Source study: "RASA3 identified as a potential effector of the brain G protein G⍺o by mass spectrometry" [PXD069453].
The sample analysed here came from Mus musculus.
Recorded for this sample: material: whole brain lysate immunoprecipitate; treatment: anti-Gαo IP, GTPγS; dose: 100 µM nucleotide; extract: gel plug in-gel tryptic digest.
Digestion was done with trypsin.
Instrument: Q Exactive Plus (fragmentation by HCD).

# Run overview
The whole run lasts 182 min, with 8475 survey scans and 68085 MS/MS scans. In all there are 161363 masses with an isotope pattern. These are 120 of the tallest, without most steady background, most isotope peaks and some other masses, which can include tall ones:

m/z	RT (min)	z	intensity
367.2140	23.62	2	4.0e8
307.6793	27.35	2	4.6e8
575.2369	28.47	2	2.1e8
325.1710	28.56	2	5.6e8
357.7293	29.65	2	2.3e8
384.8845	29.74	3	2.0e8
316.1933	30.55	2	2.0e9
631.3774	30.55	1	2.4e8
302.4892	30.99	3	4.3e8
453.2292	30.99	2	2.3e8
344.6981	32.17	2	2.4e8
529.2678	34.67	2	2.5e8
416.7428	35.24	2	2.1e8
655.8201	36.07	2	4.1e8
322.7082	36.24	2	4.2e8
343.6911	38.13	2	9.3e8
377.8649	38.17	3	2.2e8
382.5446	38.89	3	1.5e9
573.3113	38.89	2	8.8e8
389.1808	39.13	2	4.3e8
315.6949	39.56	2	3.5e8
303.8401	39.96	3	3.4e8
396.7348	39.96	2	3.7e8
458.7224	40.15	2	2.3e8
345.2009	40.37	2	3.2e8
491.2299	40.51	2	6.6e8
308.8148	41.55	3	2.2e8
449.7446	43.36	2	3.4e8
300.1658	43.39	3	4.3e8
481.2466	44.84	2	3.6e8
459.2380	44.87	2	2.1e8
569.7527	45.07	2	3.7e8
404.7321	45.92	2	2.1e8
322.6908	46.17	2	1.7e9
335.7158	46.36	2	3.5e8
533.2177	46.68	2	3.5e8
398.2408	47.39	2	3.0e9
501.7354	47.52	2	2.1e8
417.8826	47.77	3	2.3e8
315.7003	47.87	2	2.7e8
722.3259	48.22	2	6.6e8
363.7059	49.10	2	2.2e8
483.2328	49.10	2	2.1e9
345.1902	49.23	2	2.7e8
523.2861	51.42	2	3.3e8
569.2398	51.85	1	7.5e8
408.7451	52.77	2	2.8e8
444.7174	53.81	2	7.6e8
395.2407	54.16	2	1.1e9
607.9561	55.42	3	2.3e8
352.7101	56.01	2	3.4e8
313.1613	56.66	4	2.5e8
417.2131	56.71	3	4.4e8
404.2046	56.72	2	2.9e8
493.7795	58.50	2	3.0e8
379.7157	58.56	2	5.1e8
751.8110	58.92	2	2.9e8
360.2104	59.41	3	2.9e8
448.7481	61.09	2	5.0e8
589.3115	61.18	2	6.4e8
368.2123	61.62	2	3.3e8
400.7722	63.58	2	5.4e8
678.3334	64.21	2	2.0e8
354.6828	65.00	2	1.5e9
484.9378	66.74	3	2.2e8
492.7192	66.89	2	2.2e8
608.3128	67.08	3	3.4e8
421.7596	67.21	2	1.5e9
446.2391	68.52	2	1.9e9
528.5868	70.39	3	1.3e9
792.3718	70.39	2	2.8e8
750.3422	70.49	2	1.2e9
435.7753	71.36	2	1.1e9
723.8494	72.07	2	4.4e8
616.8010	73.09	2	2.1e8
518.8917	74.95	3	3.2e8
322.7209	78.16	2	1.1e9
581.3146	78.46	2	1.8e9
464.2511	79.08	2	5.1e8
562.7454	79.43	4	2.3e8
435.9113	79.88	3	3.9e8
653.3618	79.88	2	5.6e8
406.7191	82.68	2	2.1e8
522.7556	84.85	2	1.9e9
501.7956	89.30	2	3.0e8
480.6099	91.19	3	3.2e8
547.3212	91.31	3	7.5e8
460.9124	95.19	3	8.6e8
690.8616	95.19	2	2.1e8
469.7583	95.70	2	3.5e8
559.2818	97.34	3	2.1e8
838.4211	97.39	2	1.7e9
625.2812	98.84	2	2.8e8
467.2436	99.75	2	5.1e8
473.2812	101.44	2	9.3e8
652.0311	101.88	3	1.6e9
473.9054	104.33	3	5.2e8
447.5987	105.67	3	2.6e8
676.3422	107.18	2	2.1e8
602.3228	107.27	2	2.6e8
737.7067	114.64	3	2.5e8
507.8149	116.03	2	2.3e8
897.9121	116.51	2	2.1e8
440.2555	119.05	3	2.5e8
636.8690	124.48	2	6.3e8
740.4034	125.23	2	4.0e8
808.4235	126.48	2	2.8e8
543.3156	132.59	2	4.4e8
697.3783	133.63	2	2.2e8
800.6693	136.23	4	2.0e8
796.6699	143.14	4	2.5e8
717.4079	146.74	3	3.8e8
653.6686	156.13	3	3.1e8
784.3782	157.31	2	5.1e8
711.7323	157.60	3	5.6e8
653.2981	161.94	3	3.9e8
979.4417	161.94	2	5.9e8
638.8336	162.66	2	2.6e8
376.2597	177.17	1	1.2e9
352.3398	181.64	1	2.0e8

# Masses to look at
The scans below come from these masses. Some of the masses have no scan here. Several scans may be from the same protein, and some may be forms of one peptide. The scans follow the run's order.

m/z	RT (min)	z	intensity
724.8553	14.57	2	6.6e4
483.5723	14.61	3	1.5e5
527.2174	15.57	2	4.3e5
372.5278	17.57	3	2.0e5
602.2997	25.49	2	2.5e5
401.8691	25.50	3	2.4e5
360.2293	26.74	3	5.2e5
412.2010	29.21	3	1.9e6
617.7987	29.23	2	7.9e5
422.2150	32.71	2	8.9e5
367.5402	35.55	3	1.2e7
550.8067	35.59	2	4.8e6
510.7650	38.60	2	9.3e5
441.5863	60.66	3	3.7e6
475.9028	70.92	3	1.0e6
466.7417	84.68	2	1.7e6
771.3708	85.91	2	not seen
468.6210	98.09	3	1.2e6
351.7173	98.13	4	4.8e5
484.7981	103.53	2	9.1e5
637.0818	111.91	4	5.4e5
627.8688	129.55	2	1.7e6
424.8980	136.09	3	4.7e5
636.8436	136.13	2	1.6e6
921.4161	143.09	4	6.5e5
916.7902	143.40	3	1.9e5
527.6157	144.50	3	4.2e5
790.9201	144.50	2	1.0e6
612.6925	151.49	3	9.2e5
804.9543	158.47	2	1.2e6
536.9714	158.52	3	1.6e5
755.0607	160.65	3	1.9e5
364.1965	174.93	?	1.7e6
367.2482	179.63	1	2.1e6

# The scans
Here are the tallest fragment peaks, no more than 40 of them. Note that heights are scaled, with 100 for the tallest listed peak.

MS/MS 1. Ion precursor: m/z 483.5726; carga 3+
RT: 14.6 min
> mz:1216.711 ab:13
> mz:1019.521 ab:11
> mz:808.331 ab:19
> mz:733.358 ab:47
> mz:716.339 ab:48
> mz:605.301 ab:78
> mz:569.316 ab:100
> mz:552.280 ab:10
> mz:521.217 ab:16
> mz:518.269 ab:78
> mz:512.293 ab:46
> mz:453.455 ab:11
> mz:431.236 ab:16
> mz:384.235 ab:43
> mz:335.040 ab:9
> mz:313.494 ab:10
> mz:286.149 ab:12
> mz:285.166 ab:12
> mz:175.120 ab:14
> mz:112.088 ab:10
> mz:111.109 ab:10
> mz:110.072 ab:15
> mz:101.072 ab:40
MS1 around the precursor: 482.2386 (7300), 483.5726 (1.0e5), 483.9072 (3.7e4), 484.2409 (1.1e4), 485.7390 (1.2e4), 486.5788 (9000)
Interpretation: RQVQGM[Oxidation]QSSQQR
Probability: 0.99
Source protein: V-type proton ATPase subunit G 2 (Atp6v1g2, Q9WTT4)
What each peak is: 101.072 -> immonium Q; 112.088 -> immonium R-17; 175.120 -> y1; 285.166 -> b2; 286.149 -> y2-17; 384.235 -> b3; 431.236 -> y3; 512.293 -> b4; 518.269 -> y4; 569.316 -> b5; 605.301 -> y5; 733.358 -> y6

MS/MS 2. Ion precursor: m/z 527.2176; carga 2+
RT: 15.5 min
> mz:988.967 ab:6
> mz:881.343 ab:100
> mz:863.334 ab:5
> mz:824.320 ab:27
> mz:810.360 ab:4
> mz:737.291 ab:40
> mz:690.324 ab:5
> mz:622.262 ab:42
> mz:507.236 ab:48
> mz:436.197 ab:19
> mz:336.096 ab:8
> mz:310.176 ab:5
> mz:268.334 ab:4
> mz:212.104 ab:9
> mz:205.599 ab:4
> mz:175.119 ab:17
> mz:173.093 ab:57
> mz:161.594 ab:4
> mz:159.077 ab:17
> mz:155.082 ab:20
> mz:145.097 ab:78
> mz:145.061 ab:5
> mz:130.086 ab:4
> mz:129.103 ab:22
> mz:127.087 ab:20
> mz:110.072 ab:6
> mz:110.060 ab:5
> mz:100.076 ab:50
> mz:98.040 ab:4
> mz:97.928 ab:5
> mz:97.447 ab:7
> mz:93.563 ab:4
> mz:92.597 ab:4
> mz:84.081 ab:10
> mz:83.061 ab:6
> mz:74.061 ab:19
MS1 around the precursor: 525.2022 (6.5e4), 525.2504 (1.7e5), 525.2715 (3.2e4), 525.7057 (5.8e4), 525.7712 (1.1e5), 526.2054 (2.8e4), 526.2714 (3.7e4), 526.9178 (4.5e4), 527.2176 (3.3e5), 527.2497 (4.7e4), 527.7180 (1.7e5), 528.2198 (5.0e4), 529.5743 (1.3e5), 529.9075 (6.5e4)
Interpretation: ATGSDDATC[Carbamidomethyl]R
Probability: 0.99
Source protein: Guanine nucleotide-binding protein G(I)/G(S)/G(T) subunit beta-1 (Gnb1, P62874) (or a close relative)
What each peak is: 74.061 -> immonium T; 145.061 -> int. GS; 145.097 -> a2; 155.082 -> b2-18; 159.077 -> int. TG; 173.093 -> b2; 175.119 -> y1; 212.104 -> b3-18; 436.197 -> y3; 507.236 -> y4; 622.262 -> y5; 737.291 -> y6; 824.320 -> y7; 863.334 -> y8-18; 881.343 -> y8

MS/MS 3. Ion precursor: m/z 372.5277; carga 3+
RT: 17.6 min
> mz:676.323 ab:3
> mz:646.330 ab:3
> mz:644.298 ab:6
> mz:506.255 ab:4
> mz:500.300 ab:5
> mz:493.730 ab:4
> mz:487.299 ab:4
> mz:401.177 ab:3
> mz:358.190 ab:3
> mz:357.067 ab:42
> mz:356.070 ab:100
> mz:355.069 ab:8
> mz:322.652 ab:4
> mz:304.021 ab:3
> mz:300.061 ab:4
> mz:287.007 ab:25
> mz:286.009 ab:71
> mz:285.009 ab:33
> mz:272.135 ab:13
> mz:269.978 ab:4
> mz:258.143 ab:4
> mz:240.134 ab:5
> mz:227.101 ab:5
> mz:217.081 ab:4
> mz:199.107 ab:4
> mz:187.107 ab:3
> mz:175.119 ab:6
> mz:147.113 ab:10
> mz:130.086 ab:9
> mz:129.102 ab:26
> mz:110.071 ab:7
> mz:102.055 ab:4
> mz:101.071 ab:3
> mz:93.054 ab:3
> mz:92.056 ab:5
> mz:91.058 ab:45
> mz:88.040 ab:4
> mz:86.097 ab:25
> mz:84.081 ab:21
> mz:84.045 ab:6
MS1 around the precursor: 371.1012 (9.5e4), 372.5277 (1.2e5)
Interpretation: RDEKDVPEK
Probability: 0.90
Source protein: Capping protein-inhibiting regulator of actin dynamics (Cracd, Q5PR69)
What each peak is: 84.045 -> immonium E-18; 84.081 -> immonium K-17; 88.040 -> immonium D; 102.055 -> immonium E; 129.102 -> y1-18; 130.086 -> y1-17; 147.113 -> y1; 187.107 -> y3^2; 258.143 -> y2-18; 272.135 -> b2; 322.652 -> b5^2; 401.177 -> b3; 644.298 -> b5

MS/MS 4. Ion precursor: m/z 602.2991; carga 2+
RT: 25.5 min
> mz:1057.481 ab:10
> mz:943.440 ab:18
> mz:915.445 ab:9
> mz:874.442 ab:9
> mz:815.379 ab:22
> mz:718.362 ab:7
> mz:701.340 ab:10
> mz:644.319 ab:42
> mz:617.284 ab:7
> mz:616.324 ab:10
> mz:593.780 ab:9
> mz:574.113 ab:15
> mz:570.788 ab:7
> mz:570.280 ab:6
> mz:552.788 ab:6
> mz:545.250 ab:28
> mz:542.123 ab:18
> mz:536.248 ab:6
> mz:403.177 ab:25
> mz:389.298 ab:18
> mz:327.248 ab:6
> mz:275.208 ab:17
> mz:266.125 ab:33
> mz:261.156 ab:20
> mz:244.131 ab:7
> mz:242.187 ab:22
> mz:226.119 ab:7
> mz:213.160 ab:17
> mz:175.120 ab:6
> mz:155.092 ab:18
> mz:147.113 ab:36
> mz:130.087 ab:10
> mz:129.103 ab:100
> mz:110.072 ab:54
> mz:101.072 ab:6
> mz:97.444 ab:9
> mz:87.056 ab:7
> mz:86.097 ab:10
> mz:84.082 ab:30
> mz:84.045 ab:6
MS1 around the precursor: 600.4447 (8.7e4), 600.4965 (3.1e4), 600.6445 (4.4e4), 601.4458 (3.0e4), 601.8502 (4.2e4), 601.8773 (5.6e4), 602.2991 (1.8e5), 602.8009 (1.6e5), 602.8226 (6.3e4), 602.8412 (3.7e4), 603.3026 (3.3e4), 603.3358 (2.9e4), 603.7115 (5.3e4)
Interpretation: RMDAAVGNQNK
Probability: 0.99
Source protein: [F-actin]-monooxygenase MICAL3 (Mical3, Q8CJ19)
What each peak is: 84.045 -> immonium Q-17; 84.082 -> immonium K-17; 87.056 -> immonium N; 101.072 -> immonium Q; 129.103 -> y1-18; 130.087 -> y1-17; 147.113 -> y1; 244.131 -> y2-17; 261.156 -> y2; 403.177 -> b3; 545.250 -> b5; 593.780 -> p-17^2; 616.324 -> a6; 644.319 -> b6; 701.340 -> b7; 815.379 -> b8; 915.445 -> a9; 943.440 -> b9; 1057.481 -> b10

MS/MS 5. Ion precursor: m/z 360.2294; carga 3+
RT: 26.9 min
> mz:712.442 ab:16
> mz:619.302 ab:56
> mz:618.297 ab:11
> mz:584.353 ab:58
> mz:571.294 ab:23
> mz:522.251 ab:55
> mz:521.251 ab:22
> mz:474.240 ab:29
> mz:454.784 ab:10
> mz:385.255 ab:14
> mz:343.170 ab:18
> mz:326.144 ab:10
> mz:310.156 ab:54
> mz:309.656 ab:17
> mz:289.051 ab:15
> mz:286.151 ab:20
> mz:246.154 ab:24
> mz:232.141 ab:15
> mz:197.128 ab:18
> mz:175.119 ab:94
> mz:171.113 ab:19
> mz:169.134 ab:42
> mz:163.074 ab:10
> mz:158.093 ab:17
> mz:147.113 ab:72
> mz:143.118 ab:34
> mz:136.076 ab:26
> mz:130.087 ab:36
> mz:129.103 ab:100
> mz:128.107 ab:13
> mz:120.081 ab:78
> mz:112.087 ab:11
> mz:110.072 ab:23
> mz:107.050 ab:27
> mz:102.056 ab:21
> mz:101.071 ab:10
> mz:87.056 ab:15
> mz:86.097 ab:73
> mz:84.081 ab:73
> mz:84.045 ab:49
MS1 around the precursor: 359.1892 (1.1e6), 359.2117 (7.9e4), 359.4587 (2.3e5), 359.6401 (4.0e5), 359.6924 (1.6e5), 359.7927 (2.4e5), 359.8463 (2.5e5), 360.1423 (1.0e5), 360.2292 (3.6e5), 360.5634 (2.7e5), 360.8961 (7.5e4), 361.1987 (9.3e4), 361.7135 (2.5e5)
Interpretation: VAPVKPSRPK
Probability: 0.90
Source protein: Capping protein-inhibiting regulator of actin dynamics (Cracd, Q5PR69)
What each peak is: 84.081 -> immonium K-17; 112.087 -> immonium R-17; 129.103 -> y1-18; 130.087 -> y1-17; 143.118 -> a2; 147.113 -> y1; 171.113 -> b2; 454.784 -> y8^2; 584.353 -> y5; 712.442 -> y6

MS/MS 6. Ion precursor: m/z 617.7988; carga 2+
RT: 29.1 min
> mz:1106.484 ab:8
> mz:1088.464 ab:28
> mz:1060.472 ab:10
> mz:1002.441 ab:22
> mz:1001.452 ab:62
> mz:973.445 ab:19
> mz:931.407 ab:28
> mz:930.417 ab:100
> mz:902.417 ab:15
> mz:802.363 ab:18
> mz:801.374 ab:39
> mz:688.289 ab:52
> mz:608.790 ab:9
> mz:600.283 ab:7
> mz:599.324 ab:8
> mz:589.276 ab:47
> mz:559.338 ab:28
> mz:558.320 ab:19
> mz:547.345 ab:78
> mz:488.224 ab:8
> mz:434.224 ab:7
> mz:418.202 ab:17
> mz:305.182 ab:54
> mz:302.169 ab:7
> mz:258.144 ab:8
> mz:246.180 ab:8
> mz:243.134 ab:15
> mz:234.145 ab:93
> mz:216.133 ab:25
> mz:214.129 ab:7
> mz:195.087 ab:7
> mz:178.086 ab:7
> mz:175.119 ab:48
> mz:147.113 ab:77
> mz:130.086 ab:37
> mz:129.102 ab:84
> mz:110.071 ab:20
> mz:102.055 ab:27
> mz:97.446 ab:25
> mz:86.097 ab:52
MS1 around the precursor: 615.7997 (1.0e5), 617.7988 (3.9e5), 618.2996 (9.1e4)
Interpretation: GRSEEELEASK
Probability: 0.99
Source protein: [F-actin]-monooxygenase MICAL3 (Mical3, Q8CJ19)
What each peak is: 86.097 -> immonium L/I; 102.055 -> immonium E; 129.102 -> y1-18; 130.086 -> y1-17; 147.113 -> y1; 214.129 -> b2; 216.133 -> y2-18; 234.145 -> y2; 243.134 -> int. EL; 305.182 -> y3; 434.224 -> y4; 608.790 -> p-18^2; 688.289 -> b6; 801.374 -> b7; 902.417 -> a8; 930.417 -> b8; 1001.452 -> b9

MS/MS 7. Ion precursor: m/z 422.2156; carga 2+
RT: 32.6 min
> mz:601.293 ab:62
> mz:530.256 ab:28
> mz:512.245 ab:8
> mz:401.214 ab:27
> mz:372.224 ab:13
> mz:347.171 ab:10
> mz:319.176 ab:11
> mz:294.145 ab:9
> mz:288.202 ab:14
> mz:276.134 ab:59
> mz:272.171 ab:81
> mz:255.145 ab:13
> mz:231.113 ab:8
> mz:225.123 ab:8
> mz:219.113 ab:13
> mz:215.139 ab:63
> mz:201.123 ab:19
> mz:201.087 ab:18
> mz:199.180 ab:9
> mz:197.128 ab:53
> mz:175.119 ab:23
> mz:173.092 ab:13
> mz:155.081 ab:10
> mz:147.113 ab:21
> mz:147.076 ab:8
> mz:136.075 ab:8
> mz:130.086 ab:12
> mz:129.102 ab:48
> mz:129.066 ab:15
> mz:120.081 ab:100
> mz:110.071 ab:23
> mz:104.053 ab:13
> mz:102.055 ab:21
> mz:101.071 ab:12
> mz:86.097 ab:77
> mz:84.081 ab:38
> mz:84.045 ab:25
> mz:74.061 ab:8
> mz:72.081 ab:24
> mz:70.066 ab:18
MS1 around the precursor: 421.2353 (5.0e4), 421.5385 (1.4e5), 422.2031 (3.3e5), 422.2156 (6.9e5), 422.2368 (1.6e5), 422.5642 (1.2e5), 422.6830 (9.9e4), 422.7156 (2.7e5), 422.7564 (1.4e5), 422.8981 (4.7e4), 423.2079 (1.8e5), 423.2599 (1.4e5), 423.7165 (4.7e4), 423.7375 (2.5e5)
Interpretation: EIAEEPR
Probability: 0.99
Source protein: Capping protein-inhibiting regulator of actin dynamics (Cracd, Q5PR69)
What each peak is: 70.066 -> immonium P; 84.045 -> immonium E-18; 86.097 -> immonium L/I; 102.055 -> a1; 173.092 -> int. AE-28; 175.119 -> y1; 201.087 -> int. AE; 215.139 -> a2; 225.123 -> b2-18; 255.145 -> y2-17; 272.171 -> y2; 401.214 -> y3; 512.245 -> y4-18; 530.256 -> y4; 601.293 -> y5

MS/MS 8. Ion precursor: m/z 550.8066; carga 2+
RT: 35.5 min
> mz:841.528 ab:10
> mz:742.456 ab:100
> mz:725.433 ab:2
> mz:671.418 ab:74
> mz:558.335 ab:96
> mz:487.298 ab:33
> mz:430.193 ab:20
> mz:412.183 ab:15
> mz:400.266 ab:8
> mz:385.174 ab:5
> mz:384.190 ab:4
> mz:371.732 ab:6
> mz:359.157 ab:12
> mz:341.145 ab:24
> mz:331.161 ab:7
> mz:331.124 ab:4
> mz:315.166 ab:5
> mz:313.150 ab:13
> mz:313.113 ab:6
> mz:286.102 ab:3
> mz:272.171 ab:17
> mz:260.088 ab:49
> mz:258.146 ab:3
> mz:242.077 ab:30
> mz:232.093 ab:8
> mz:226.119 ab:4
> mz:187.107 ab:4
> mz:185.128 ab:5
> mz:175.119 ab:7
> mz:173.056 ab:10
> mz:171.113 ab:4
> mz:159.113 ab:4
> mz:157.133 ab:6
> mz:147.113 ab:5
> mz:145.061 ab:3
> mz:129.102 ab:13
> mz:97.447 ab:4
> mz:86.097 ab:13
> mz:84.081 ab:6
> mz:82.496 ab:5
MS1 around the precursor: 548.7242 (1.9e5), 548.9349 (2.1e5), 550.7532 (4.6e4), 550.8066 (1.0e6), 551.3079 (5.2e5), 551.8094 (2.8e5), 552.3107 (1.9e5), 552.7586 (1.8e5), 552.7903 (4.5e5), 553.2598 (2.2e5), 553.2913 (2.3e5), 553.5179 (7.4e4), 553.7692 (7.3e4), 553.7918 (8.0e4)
Interpretation: DGSVAIASKPR
Probability: 0.99
Source protein: Succinyl-CoA:3-ketoacid coenzyme A transferase 1, mitochondrial (Oxct1, Q9D0K2)
What each peak is: 84.081 -> immonium K-17; 86.097 -> immonium L/I; 145.061 -> a2; 157.133 -> int. AI-28; 159.113 -> int. SV-28; 171.113 -> int. VA; 173.056 -> b2; 175.119 -> y1; 185.128 -> int. AI; 187.107 -> int. SV; 232.093 -> a3; 242.077 -> b3-18; 258.146 -> int. SVA; 260.088 -> b3; 272.171 -> y2; 315.166 -> int. GSVA; 331.161 -> a4; 341.145 -> b4-18; 359.157 -> b4; 371.732 -> y7^2; 400.266 -> y3; 412.183 -> b5-18; 430.193 -> b5; 487.298 -> y4; 558.335 -> y5; 671.418 -> y6; 725.433 -> y7-17; 742.456 -> y7; 841.528 -> y8

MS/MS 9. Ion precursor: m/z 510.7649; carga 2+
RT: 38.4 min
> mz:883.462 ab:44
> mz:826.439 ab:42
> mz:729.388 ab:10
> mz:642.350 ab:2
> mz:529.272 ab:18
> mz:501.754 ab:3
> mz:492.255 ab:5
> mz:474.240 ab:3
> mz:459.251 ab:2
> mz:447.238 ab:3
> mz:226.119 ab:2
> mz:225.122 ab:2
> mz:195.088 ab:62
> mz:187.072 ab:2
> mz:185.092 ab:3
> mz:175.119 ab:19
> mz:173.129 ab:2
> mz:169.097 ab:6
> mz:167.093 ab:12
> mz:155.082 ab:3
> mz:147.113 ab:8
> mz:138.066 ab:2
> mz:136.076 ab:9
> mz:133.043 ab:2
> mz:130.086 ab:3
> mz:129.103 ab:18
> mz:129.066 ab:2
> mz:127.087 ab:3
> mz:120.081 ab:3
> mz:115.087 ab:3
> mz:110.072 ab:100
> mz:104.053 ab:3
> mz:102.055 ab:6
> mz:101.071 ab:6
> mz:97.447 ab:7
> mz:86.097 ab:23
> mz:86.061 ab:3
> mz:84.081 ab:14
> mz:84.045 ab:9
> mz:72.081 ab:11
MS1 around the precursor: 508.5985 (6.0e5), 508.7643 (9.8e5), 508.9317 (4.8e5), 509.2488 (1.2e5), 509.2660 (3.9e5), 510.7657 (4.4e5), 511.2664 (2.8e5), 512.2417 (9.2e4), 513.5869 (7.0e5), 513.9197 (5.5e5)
Interpretation: HGPSLPQER
Probability: 0.99
Source protein: Capping protein-inhibiting regulator of actin dynamics (Cracd, Q5PR69)
What each peak is: 84.045 -> immonium E-18; 86.097 -> immonium L/I; 101.071 -> immonium Q; 102.055 -> immonium E; 110.072 -> immonium H; 127.087 -> int. GP-28; 155.082 -> int. GP; 167.093 -> a2; 175.119 -> y1; 185.092 -> int. PS; 195.088 -> b2; 226.119 -> int. PQ; 474.240 -> b5-18; 492.255 -> b5; 501.754 -> p-18^2; 529.272 -> y4; 642.350 -> y5; 729.388 -> y6; 826.439 -> y7; 883.462 -> y8

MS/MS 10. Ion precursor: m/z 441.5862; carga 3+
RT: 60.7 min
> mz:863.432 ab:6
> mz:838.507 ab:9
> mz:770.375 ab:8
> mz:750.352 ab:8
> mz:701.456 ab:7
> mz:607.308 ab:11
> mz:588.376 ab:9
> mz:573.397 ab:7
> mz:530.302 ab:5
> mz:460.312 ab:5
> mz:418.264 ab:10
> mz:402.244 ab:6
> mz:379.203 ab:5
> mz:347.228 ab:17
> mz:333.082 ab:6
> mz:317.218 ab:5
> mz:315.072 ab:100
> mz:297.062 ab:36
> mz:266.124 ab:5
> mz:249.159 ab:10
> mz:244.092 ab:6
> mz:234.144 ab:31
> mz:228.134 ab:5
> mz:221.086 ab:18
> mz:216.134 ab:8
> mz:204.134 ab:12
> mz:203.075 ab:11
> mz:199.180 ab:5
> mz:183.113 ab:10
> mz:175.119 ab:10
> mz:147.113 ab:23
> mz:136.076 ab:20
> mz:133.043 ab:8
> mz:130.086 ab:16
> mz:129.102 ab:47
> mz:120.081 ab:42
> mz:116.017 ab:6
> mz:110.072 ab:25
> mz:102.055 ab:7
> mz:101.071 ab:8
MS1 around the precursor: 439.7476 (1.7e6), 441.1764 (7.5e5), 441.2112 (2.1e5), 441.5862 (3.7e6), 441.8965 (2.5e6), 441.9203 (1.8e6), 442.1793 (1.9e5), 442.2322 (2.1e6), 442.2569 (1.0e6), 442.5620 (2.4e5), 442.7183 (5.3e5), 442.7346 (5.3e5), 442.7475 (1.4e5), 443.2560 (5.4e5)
Interpretation: LNEQHQLILSK
Probability: 0.99
Source protein: Stromal membrane-associated protein 1 (Smap1, Q91VZ6)
What each peak is: 101.071 -> immonium Q; 102.055 -> immonium E; 110.072 -> immonium H; 129.102 -> y1-18; 130.086 -> y1-17; 147.113 -> y1; 216.134 -> y2-18; 228.134 -> b2; 234.144 -> y2; 347.228 -> y3; 460.312 -> y4; 573.397 -> y5; 701.456 -> y6; 750.352 -> b6; 838.507 -> y7; 863.432 -> b7

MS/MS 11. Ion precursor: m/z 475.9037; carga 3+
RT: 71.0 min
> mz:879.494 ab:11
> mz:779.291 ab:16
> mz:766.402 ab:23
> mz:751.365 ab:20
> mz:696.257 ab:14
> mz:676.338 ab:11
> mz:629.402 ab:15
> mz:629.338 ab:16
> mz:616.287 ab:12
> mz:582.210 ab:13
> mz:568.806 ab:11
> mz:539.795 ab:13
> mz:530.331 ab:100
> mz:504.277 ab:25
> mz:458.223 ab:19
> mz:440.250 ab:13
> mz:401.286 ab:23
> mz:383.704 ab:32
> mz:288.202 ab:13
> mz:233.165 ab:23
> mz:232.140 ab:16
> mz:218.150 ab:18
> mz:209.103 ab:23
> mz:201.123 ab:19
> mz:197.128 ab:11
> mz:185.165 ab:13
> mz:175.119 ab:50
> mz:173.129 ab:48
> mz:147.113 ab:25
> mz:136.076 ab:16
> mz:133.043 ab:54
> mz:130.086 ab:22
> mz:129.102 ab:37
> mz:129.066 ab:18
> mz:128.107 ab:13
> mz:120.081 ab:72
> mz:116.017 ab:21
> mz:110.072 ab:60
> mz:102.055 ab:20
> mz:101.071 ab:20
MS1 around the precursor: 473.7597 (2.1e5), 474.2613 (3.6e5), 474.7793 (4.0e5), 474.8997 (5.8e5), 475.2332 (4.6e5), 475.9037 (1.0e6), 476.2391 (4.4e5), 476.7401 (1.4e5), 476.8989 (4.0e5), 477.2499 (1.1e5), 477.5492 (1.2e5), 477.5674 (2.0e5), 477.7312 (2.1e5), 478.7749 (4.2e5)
Interpretation: AHEEDNTVELLR
Probability: 0.99
Source protein: N-acetylaspartate synthetase (Nat8l, Q3UGX3)
What each peak is: 102.055 -> immonium E; 110.072 -> immonium H; 175.119 -> y1; 209.103 -> b2; 288.202 -> y2; 401.286 -> y3; 530.331 -> y4; 582.210 -> b5; 629.402 -> y5; 696.257 -> b6; 779.291 -> b7-18

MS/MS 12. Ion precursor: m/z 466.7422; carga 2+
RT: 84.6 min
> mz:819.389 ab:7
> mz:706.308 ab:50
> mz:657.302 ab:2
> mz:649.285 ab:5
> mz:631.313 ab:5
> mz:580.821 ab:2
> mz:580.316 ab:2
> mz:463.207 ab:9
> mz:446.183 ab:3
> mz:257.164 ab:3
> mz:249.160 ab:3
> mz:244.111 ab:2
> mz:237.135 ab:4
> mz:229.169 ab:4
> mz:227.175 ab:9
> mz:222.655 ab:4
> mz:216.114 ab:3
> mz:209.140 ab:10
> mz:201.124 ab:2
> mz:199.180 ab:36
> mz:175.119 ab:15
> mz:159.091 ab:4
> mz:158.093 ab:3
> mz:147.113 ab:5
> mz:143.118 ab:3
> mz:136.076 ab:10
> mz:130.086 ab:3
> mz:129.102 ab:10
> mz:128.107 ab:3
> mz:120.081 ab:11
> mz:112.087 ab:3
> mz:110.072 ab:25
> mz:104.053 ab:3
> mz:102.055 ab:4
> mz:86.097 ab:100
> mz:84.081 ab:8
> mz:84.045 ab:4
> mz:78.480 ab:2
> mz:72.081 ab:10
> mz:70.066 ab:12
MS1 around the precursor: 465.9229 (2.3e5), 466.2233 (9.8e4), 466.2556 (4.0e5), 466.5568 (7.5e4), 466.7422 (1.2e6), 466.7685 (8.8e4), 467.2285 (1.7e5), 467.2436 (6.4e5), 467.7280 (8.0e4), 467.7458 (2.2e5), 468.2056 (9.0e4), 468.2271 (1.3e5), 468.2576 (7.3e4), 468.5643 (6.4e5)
Interpretation: LLGWC[Carbamidomethyl]QR
Probability: 0.99
Source protein: [F-actin]-monooxygenase MICAL3 (Mical3, Q8CJ19)
What each peak is: 84.045 -> immonium Q-17; 86.097 -> immonium L/I; 112.087 -> immonium R-17; 158.093 -> y1-17; 159.091 -> immonium W; 175.119 -> y1; 199.180 -> a2; 227.175 -> b2; 446.183 -> y3-17; 463.207 -> y3; 649.285 -> y4; 706.308 -> y5; 819.389 -> y6

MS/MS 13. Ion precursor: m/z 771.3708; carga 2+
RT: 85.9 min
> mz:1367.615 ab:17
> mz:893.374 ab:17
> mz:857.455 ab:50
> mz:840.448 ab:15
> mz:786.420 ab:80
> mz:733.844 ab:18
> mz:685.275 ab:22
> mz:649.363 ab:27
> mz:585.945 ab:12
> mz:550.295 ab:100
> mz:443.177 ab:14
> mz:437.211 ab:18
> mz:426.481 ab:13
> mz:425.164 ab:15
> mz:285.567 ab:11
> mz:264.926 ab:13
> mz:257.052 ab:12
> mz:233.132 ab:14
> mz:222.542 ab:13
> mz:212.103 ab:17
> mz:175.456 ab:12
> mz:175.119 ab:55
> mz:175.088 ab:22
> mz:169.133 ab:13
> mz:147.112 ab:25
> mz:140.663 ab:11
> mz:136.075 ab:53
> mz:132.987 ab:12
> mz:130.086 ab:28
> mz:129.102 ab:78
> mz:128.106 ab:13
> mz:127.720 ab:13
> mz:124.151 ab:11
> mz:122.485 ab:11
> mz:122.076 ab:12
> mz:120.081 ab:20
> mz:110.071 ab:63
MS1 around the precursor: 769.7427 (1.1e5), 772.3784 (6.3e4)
Interpretation: [Gln->pyro-Glu]-QETTNQAHVLFDR
Probability: 0.99
Source protein: [F-actin]-monooxygenase MICAL3 (Mical3, Q8CJ19)
What each peak is: 110.071 -> immonium H; 120.081 -> immonium F; 175.119 -> y1; 425.164 -> b4-18; 437.211 -> y3; 443.177 -> b4; 550.295 -> y4; 649.363 -> y5; 685.275 -> b6; 786.420 -> y6; 857.455 -> y7; 893.374 -> b8; 1367.615 -> b12

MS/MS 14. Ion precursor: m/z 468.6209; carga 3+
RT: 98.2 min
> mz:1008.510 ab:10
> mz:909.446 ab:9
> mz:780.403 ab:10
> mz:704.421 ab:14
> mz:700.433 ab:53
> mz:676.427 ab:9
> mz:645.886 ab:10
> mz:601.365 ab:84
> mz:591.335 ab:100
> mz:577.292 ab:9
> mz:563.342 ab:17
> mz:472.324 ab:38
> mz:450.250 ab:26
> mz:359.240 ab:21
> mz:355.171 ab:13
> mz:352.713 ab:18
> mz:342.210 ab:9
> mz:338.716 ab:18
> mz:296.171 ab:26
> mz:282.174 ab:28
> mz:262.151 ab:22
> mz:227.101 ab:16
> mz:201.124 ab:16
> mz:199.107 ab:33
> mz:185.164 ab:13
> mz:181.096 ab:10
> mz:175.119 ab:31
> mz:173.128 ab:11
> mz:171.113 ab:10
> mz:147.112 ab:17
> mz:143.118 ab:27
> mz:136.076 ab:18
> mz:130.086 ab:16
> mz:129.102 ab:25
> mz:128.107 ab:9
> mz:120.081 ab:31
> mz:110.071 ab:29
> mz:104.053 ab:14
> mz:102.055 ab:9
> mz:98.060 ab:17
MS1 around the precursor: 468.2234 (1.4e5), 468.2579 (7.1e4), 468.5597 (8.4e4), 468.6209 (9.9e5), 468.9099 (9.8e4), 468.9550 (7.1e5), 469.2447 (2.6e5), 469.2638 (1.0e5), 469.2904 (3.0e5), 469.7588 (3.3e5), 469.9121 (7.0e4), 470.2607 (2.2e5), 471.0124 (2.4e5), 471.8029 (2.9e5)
Interpretation: LSRPHLVELLAR
Probability: 0.99
Source protein: Capping protein-inhibiting regulator of actin dynamics (Cracd, Q5PR69)
What each peak is: 102.055 -> immonium E; 110.071 -> immonium H; 173.128 -> a2; 175.119 -> y1; 201.124 -> b2; 296.171 -> b5^2; 342.210 -> y3-17; 352.713 -> b6^2; 359.240 -> y3; 472.324 -> y4; 563.342 -> a5; 591.335 -> b5; 601.365 -> y5; 645.886 -> y11^2; 676.427 -> a6; 700.433 -> y6; 704.421 -> b6

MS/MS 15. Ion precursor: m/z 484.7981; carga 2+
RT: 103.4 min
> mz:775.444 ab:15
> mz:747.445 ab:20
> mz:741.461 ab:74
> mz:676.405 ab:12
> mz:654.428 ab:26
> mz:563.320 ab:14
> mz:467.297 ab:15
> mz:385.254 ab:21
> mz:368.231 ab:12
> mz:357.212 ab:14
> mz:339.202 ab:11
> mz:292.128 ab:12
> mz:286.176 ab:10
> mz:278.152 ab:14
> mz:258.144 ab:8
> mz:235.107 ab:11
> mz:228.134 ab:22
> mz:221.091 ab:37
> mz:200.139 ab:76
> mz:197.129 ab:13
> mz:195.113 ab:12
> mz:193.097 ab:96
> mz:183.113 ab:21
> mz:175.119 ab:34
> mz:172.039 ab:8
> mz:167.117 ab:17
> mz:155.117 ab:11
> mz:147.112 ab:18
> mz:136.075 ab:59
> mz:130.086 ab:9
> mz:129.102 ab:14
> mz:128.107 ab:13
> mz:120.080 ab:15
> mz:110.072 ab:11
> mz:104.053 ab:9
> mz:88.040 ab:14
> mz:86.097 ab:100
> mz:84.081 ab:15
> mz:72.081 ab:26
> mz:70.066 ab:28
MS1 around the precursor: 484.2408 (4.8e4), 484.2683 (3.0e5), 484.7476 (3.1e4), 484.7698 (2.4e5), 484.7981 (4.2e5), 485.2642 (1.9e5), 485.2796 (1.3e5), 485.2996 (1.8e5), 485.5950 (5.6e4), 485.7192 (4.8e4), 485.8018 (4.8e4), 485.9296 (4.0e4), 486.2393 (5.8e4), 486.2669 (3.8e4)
Interpretation: NLSGLVPIR
Probability: 0.98
Source protein: Inositol polyphosphate-4-phosphatase, type I (Inpp4a, F6R4N2)
What each peak is: 70.066 -> immonium P; 72.081 -> immonium V; 86.097 -> immonium L/I; 175.119 -> y1; 197.129 -> int. VP; 200.139 -> a2; 228.134 -> b2; 258.144 -> int. LSG; 357.212 -> int. SGLV; 368.231 -> y3-17; 385.254 -> y3; 467.297 -> y4-17; 654.428 -> y6; 741.461 -> y7
Apparently also in the isolation window: GYALTAIMK/2 at m/z 484.27, with 147.112 -> y1; 221.091 -> b2; 278.152 -> y2; 292.128 -> b3; 563.320 -> y5; 676.405 -> y6; 747.445 -> y7

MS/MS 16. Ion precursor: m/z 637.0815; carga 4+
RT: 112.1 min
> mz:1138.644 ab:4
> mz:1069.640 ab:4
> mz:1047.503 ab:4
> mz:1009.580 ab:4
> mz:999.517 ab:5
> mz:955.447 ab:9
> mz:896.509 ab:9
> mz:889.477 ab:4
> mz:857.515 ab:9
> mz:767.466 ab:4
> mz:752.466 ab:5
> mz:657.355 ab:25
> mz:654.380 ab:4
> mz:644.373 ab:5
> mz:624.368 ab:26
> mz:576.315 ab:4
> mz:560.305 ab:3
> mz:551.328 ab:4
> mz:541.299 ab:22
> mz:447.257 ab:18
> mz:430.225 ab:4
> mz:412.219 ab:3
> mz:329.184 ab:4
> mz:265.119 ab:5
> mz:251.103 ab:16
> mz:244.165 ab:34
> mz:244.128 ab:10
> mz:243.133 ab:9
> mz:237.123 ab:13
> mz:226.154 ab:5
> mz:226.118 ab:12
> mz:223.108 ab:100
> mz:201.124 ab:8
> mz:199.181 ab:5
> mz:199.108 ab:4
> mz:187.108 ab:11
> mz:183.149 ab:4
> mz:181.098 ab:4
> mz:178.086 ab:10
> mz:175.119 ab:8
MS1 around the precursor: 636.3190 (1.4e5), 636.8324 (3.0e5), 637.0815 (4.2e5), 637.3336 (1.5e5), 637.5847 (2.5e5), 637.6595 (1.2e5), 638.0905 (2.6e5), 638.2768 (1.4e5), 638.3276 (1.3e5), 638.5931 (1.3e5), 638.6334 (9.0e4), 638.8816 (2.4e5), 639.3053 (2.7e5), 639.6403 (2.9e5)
Interpretation: SYSVDKSPQDEGLC[Carbamidomethyl]LLKPPSVPK picked at isotope +1
Probability: 0.90
Source protein: [F-actin]-monooxygenase MICAL3 (Mical3, Q8CJ19)
What each peak is: 187.108 -> int. SV; 223.108 -> a2; 226.118 -> int. PQ; 226.154 -> y2-18; 244.128 -> int. DK; 244.165 -> y2; 251.103 -> b2; 624.368 -> y6; 752.466 -> y7; 889.477 -> y16^2

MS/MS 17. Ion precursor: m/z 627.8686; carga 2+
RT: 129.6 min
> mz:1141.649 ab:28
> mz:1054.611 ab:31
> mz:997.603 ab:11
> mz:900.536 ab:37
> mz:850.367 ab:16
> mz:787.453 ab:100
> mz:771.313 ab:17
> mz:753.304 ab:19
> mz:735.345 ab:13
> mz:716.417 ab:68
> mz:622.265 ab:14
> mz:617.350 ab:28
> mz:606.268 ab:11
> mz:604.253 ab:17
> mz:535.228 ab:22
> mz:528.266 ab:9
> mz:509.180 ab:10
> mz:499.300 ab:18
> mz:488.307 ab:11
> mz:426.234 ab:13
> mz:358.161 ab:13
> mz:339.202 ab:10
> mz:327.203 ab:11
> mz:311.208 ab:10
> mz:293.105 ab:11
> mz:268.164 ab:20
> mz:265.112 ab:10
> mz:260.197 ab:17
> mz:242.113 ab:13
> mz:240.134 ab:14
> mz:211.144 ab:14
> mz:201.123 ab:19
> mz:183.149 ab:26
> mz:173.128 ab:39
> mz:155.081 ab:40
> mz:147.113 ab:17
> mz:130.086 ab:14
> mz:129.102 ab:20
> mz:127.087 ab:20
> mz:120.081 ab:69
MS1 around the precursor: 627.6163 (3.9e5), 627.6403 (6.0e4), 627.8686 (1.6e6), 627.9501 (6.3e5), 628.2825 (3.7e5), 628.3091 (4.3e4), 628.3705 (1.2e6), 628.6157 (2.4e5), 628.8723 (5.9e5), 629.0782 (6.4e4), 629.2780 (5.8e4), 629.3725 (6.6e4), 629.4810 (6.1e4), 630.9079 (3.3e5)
Interpretation: LSGPLAVEEVLK
Probability: 0.99
Source protein: [F-actin]-monooxygenase MICAL3 (Mical3, Q8CJ19)
What each peak is: 127.087 -> int. GP-28; 129.102 -> y1-18; 130.086 -> y1-17; 147.113 -> y1; 155.081 -> int. GP; 173.128 -> a2; 183.149 -> int. PL-28; 201.123 -> b2; 211.144 -> int. PL; 240.134 -> b3-18; 242.113 -> int. SGP; 260.197 -> y2; 268.164 -> int. GPL; 339.202 -> int. GPLA; 358.161 -> int. VEE; 488.307 -> y4; 499.300 -> y9^2; 617.350 -> y5; 716.417 -> y6; 787.453 -> y7; 900.536 -> y8; 1054.611 -> y10; 1141.649 -> y11

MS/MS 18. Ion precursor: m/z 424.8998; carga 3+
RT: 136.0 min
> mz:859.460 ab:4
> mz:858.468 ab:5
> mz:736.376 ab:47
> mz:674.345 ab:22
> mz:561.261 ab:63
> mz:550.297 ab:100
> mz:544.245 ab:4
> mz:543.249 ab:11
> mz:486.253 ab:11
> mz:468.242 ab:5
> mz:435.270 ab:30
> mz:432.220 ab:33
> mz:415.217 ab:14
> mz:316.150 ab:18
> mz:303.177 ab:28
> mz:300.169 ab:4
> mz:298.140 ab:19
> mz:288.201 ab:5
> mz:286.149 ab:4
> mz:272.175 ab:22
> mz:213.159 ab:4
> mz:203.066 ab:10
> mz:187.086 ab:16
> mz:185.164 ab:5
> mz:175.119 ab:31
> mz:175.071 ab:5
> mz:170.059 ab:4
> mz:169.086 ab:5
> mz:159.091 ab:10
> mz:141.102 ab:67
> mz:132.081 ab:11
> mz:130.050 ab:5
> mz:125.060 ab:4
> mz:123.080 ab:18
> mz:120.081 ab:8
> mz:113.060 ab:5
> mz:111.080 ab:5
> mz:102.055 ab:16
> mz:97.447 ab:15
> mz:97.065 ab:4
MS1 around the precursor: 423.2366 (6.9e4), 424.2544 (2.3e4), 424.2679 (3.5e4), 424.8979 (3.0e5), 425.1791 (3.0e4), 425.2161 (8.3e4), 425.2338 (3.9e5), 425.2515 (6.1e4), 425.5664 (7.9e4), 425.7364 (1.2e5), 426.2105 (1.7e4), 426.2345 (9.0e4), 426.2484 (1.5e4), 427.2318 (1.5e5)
Interpretation: DSLVALLEEQR
Probability: 0.99
Source protein: [F-actin]-monooxygenase MICAL3 (Mical3, Q8CJ19)
What each peak is: 102.055 -> immonium E; 175.071 -> a2; 175.119 -> y1; 185.164 -> int. LV-28; 203.066 -> b2; 213.159 -> int. LV; 286.149 -> y2-17; 298.140 -> b3-18; 303.177 -> y2; 316.150 -> b3; 415.217 -> b4; 432.220 -> y3; 468.242 -> b5-18; 486.253 -> b5; 543.249 -> y4-18; 561.261 -> y4; 674.345 -> y5; 858.468 -> y7

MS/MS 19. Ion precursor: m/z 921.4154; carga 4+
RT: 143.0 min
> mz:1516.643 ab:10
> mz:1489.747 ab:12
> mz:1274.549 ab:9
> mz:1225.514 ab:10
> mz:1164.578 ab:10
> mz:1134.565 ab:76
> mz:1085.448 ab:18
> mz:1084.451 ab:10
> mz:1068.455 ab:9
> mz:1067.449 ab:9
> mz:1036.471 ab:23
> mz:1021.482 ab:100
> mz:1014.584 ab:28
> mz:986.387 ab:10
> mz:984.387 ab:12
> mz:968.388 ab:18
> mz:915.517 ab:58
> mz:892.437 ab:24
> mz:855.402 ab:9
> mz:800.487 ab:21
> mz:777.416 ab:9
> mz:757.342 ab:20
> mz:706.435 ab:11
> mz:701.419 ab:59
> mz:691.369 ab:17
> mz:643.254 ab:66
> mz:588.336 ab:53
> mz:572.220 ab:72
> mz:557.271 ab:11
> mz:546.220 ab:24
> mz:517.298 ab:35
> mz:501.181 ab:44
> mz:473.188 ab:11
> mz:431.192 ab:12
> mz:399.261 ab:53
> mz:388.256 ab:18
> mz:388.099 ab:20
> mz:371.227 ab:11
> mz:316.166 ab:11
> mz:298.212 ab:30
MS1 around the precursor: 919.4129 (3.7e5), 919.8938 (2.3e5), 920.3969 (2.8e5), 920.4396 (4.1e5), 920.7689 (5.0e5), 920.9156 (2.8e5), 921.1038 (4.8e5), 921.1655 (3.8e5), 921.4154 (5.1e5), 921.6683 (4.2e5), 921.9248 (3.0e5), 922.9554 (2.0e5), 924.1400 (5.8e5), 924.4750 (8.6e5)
Interpretation: KSFVESVDEIPFADDVEDTYDDKTEDSSLQEK picked at isotope +2
Probability: 0.90
Source protein: [F-actin]-monooxygenase MICAL3 (Mical3, Q8CJ19)
What each peak is: 316.166 -> int. PFA; 431.192 -> int. PFAD; 517.298 -> y4; 546.220 -> int. PFADD; 691.369 -> y6; 777.416 -> b7; 892.437 -> b8; 1021.482 -> b9; 1036.471 -> y9; 1134.565 -> b10; 1164.578 -> y10; 1225.514 -> y21^2

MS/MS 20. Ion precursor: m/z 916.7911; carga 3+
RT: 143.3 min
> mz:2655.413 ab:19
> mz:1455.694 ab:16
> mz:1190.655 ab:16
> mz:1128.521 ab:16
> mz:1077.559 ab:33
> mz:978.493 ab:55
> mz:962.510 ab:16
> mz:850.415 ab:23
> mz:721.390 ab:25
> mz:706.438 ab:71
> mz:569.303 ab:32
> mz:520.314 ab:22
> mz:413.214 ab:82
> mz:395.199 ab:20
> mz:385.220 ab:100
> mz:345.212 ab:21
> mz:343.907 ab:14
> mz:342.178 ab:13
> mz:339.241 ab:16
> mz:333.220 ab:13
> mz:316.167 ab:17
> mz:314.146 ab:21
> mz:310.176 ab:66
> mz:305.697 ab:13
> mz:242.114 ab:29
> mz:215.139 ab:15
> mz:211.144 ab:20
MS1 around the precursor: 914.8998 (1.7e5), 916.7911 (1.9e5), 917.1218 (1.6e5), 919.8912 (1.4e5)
Interpretation: AGGAGVPAFYTSTGYGTLVQEGGSPIKY
Probability: 0.90
Source protein: Succinyl-CoA:3-ketoacid coenzyme A transferase 1, mitochondrial (Oxct1, Q9D0K2)
What each peak is: 211.144 -> int. PI; 215.139 -> int. TL; 242.114 -> int. GSP; 310.176 -> y2; 314.146 -> b5; 316.167 -> int. PAF; 339.241 -> int. PIK; 385.220 -> a6; 395.199 -> b6-18; 413.214 -> b6; 520.314 -> y4; 721.390 -> y7; 978.493 -> y9; 1077.559 -> y10; 1190.655 -> y11

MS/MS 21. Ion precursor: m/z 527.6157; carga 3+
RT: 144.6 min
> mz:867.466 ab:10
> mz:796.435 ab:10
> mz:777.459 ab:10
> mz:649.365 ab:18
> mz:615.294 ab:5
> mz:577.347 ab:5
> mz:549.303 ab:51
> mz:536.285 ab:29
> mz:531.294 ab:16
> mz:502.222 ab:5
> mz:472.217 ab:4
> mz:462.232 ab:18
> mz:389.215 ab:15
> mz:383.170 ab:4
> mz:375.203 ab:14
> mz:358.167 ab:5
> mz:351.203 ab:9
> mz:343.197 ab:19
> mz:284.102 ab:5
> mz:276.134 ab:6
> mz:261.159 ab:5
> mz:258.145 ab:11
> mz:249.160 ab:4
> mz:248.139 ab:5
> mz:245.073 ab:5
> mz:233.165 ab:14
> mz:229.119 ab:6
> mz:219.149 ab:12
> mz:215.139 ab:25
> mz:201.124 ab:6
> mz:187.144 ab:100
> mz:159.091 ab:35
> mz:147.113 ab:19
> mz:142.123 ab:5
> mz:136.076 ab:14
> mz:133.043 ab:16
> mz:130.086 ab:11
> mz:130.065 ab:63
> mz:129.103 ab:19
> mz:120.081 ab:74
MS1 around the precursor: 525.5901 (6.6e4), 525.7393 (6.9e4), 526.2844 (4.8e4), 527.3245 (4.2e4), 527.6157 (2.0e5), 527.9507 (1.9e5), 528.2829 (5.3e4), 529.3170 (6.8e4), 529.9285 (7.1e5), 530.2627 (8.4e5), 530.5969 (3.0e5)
Interpretation: VEEISGVAFIFNQK
Probability: 0.99
Source protein: [F-actin]-monooxygenase MICAL3 (Mical3, Q8CJ19) (or a close relative)
What each peak is: 120.081 -> immonium F; 129.103 -> y1-18; 130.086 -> y1-17; 147.113 -> y1; 201.124 -> a2; 229.119 -> b2; 258.145 -> y2-17; 358.167 -> b3; 375.203 -> int. IFN; 389.215 -> y3; 536.285 -> y4; 615.294 -> b6; 649.365 -> y5; 796.435 -> y6; 867.466 -> y7

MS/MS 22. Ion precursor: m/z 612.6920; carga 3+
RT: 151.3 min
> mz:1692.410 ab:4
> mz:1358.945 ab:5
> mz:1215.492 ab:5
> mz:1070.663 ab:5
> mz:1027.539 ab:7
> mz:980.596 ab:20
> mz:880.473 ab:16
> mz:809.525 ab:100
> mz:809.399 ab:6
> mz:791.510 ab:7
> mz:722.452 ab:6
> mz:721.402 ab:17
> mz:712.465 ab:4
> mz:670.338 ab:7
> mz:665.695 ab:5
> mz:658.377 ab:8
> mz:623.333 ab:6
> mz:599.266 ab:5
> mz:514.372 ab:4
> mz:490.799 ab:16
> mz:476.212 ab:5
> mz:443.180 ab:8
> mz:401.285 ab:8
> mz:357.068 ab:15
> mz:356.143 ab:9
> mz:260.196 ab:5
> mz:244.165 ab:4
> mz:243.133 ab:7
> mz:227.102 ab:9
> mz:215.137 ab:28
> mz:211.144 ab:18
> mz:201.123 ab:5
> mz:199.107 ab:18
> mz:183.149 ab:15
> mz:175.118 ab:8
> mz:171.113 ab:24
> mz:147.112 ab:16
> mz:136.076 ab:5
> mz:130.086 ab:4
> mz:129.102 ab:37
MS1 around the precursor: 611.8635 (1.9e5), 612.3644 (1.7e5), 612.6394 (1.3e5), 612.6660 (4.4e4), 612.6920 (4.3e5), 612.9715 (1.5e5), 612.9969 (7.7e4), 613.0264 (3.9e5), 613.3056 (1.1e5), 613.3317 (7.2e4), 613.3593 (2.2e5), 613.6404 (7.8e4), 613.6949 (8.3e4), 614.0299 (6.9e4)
Interpretation: VKSPEEPLFPTPLLLR
Probability: 0.90
Source protein: [F-actin]-monooxygenase MICAL3 (Mical3, Q8CJ19)
What each peak is: 175.118 -> y1; 211.144 -> b2-17; 356.143 -> int. PEE; 401.285 -> y3; 514.372 -> y4; 670.338 -> b6; 712.465 -> y6; 791.510 -> y7-18; 809.525 -> y7; 880.473 -> b8; 1027.539 -> b9

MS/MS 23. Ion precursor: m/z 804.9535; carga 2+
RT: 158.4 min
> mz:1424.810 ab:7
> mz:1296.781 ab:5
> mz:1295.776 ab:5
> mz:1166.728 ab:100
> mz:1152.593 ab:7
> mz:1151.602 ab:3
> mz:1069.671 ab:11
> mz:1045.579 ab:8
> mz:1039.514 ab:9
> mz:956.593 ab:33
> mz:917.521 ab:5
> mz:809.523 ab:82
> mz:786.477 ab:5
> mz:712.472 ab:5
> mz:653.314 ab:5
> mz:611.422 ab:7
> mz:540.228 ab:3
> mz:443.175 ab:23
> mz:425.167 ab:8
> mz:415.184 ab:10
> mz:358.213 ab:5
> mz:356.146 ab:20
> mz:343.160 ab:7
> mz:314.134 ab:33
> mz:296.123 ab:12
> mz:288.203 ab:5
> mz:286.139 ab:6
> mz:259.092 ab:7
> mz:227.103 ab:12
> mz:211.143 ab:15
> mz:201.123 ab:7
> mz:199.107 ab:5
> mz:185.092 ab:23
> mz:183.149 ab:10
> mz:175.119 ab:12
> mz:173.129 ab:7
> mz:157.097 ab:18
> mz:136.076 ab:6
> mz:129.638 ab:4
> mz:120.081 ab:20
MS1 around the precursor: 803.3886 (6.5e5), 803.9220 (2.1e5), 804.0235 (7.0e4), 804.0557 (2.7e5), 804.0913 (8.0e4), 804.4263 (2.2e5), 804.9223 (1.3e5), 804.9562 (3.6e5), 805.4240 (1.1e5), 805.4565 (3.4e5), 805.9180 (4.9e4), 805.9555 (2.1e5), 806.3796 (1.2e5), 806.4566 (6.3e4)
Compared with scan 22, this peptide measures about 227.16 Da lighter. The peaks in common include that scan's y1, y6 and y7. Shifted by that mass: scan 22's b6 to 443.175 (b4 here), b8 to 653.314 (b6 here).
Interpretation: SPEEPLFPTPLLLR
Probability: 0.99
Source protein: [F-actin]-monooxygenase MICAL3 (Mical3, Q8CJ19)
What each peak is: 120.081 -> immonium F; 157.097 -> a2; 175.119 -> y1; 183.149 -> int. PL-28; 185.092 -> b2; 199.107 -> int. PT; 211.143 -> int. PL; 227.103 -> int. PE; 259.092 -> int. EE; 286.139 -> a3; 288.203 -> y2; 296.123 -> b3-18; 314.134 -> b3; 356.146 -> int. PEE; 358.213 -> int. PLF; 415.184 -> a4; 425.167 -> b4-18; 443.175 -> b4; 540.228 -> b5; 611.422 -> y5; 653.314 -> b6; 712.472 -> y6; 809.523 -> y7; 956.593 -> y8; 1069.671 -> y9; 1166.728 -> y10; 1295.776 -> y11; 1296.781 -> y11 isotope; 1424.810 -> y12

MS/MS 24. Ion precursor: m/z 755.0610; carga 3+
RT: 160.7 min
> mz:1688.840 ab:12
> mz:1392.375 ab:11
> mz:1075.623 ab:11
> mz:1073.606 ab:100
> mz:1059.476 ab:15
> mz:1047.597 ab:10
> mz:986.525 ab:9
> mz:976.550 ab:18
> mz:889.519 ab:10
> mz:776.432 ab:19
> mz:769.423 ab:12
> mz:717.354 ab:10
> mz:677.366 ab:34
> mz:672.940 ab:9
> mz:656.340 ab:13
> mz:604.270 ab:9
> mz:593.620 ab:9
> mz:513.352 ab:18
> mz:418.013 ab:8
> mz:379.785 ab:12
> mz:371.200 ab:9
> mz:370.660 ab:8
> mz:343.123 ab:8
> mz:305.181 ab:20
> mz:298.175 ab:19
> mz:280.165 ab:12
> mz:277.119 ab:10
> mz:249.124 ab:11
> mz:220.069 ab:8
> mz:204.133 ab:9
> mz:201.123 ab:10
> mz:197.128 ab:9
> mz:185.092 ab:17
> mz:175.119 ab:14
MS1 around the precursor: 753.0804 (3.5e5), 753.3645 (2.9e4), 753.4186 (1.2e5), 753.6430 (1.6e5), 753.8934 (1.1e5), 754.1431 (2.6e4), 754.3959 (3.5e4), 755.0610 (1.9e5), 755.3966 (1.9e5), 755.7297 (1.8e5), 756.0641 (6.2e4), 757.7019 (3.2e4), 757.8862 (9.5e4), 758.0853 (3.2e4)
Interpretation: FEQQALTGDSLPSLVC[Carbamidomethyl]VITGK
Probability: 0.99
Source protein: Chitobiosyldiphosphodolichol beta-mannosyltransferase (Alg1, Q921Q3)
What each peak is: 185.092 -> int. PS; 201.123 -> y4-17^2; 204.133 -> y2; 249.124 -> a2; 277.119 -> b2; 280.165 -> int. SLP-18; 298.175 -> int. SLP; 305.181 -> y3; 604.270 -> b5; 656.340 -> int. PSLVC[Carbamidomethyl]V; 677.366 -> y6; 717.354 -> b6; 776.432 -> y7; 889.519 -> y8; 976.550 -> y9; 1059.476 -> b10-18; 1073.606 -> y10

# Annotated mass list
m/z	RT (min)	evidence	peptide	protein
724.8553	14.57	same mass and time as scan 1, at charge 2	RQVQGM[Oxidation]QSSQQR	Atp6v1g2
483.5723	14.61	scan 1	RQVQGM[Oxidation]QSSQQR	Atp6v1g2
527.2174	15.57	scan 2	ATGSDDATC[Carbamidomethyl]R	Gnb1 (or a close relative)
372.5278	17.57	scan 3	RDEKDVPEK	Cracd
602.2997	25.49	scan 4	RMDAAVGNQNK	Mical3
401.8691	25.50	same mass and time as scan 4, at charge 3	RMDAAVGNQNK	Mical3
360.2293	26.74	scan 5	VAPVKPSRPK	Cracd
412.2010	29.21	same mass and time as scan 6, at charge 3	GRSEEELEASK	Mical3
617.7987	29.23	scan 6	GRSEEELEASK	Mical3
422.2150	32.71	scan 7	EIAEEPR	Cracd
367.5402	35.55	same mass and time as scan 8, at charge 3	DGSVAIASKPR	Oxct1
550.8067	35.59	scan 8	DGSVAIASKPR	Oxct1
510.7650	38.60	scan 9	HGPSLPQER	Cracd
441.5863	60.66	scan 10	LNEQHQLILSK	Smap1
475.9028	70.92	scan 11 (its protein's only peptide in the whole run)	AHEEDNTVELLR	Nat8l (rests on one peptide)
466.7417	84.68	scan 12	LLGWC[Carbamidomethyl]QR	Mical3
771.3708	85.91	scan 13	[Gln->pyro-Glu]-QETTNQAHVLFDR	Mical3
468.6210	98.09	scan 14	LSRPHLVELLAR	Cracd
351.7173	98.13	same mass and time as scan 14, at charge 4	LSRPHLVELLAR	Cracd
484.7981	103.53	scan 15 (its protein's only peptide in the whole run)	NLSGLVPIR	Inpp4a (rests on one peptide)
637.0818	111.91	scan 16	SYSVDKSPQDEGLC[Carbamidomethyl]LLKPPSVPK picked at isotope +1	Mical3
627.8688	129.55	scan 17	LSGPLAVEEVLK	Mical3
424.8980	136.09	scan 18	DSLVALLEEQR	Mical3
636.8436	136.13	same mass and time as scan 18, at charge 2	DSLVALLEEQR	Mical3
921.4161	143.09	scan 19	KSFVESVDEIPFADDVEDTYDDKTEDSSLQEK picked at isotope +2	Mical3
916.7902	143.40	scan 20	AGGAGVPAFYTSTGYGTLVQEGGSPIKY	Oxct1
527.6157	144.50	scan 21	VEEISGVAFIFNQK	Mical3 (or a close relative)
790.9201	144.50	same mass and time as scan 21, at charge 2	VEEISGVAFIFNQK	Mical3 (or a close relative)
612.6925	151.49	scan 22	VKSPEEPLFPTPLLLR	Mical3
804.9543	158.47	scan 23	SPEEPLFPTPLLLR	Mical3
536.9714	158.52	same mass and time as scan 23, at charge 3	SPEEPLFPTPLLLR	Mical3
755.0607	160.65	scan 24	FEQQALTGDSLPSLVC[Carbamidomethyl]VITGK	Alg1
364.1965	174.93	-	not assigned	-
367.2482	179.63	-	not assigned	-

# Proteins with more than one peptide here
- Scans 3, 5, 7, 9 and 14: 5 peptides of Capping protein-inhibiting regulator of actin dynamics (Cracd, Q5PR69). These scans cover residues 119-128, 534-540, 963-971, 1042-1053 and 1088-1096 of its 1291 residues.
- Scans 4, 6, 12, 13, 16, 17, 18, 19, 21, 22 and 23: 11 peptides of [F-actin]-monooxygenase MICAL3 (Mical3, Q8CJ19). These scans cover residues 6-18, 260-273, 524-530, 711-721, 975-985, 1185-1200, 1306-1317, 1363-1385, 1511-1542 and 1959-1969 of its 1993 residues. 1 of the peptides could also come from a close relative.
- Scans 8 and 20: 2 peptides of Succinyl-CoA:3-ketoacid coenzyme A transferase 1, mitochondrial (Oxct1, Q9D0K2). These scans cover residues 147-174 and 177-187 of its 520 residues.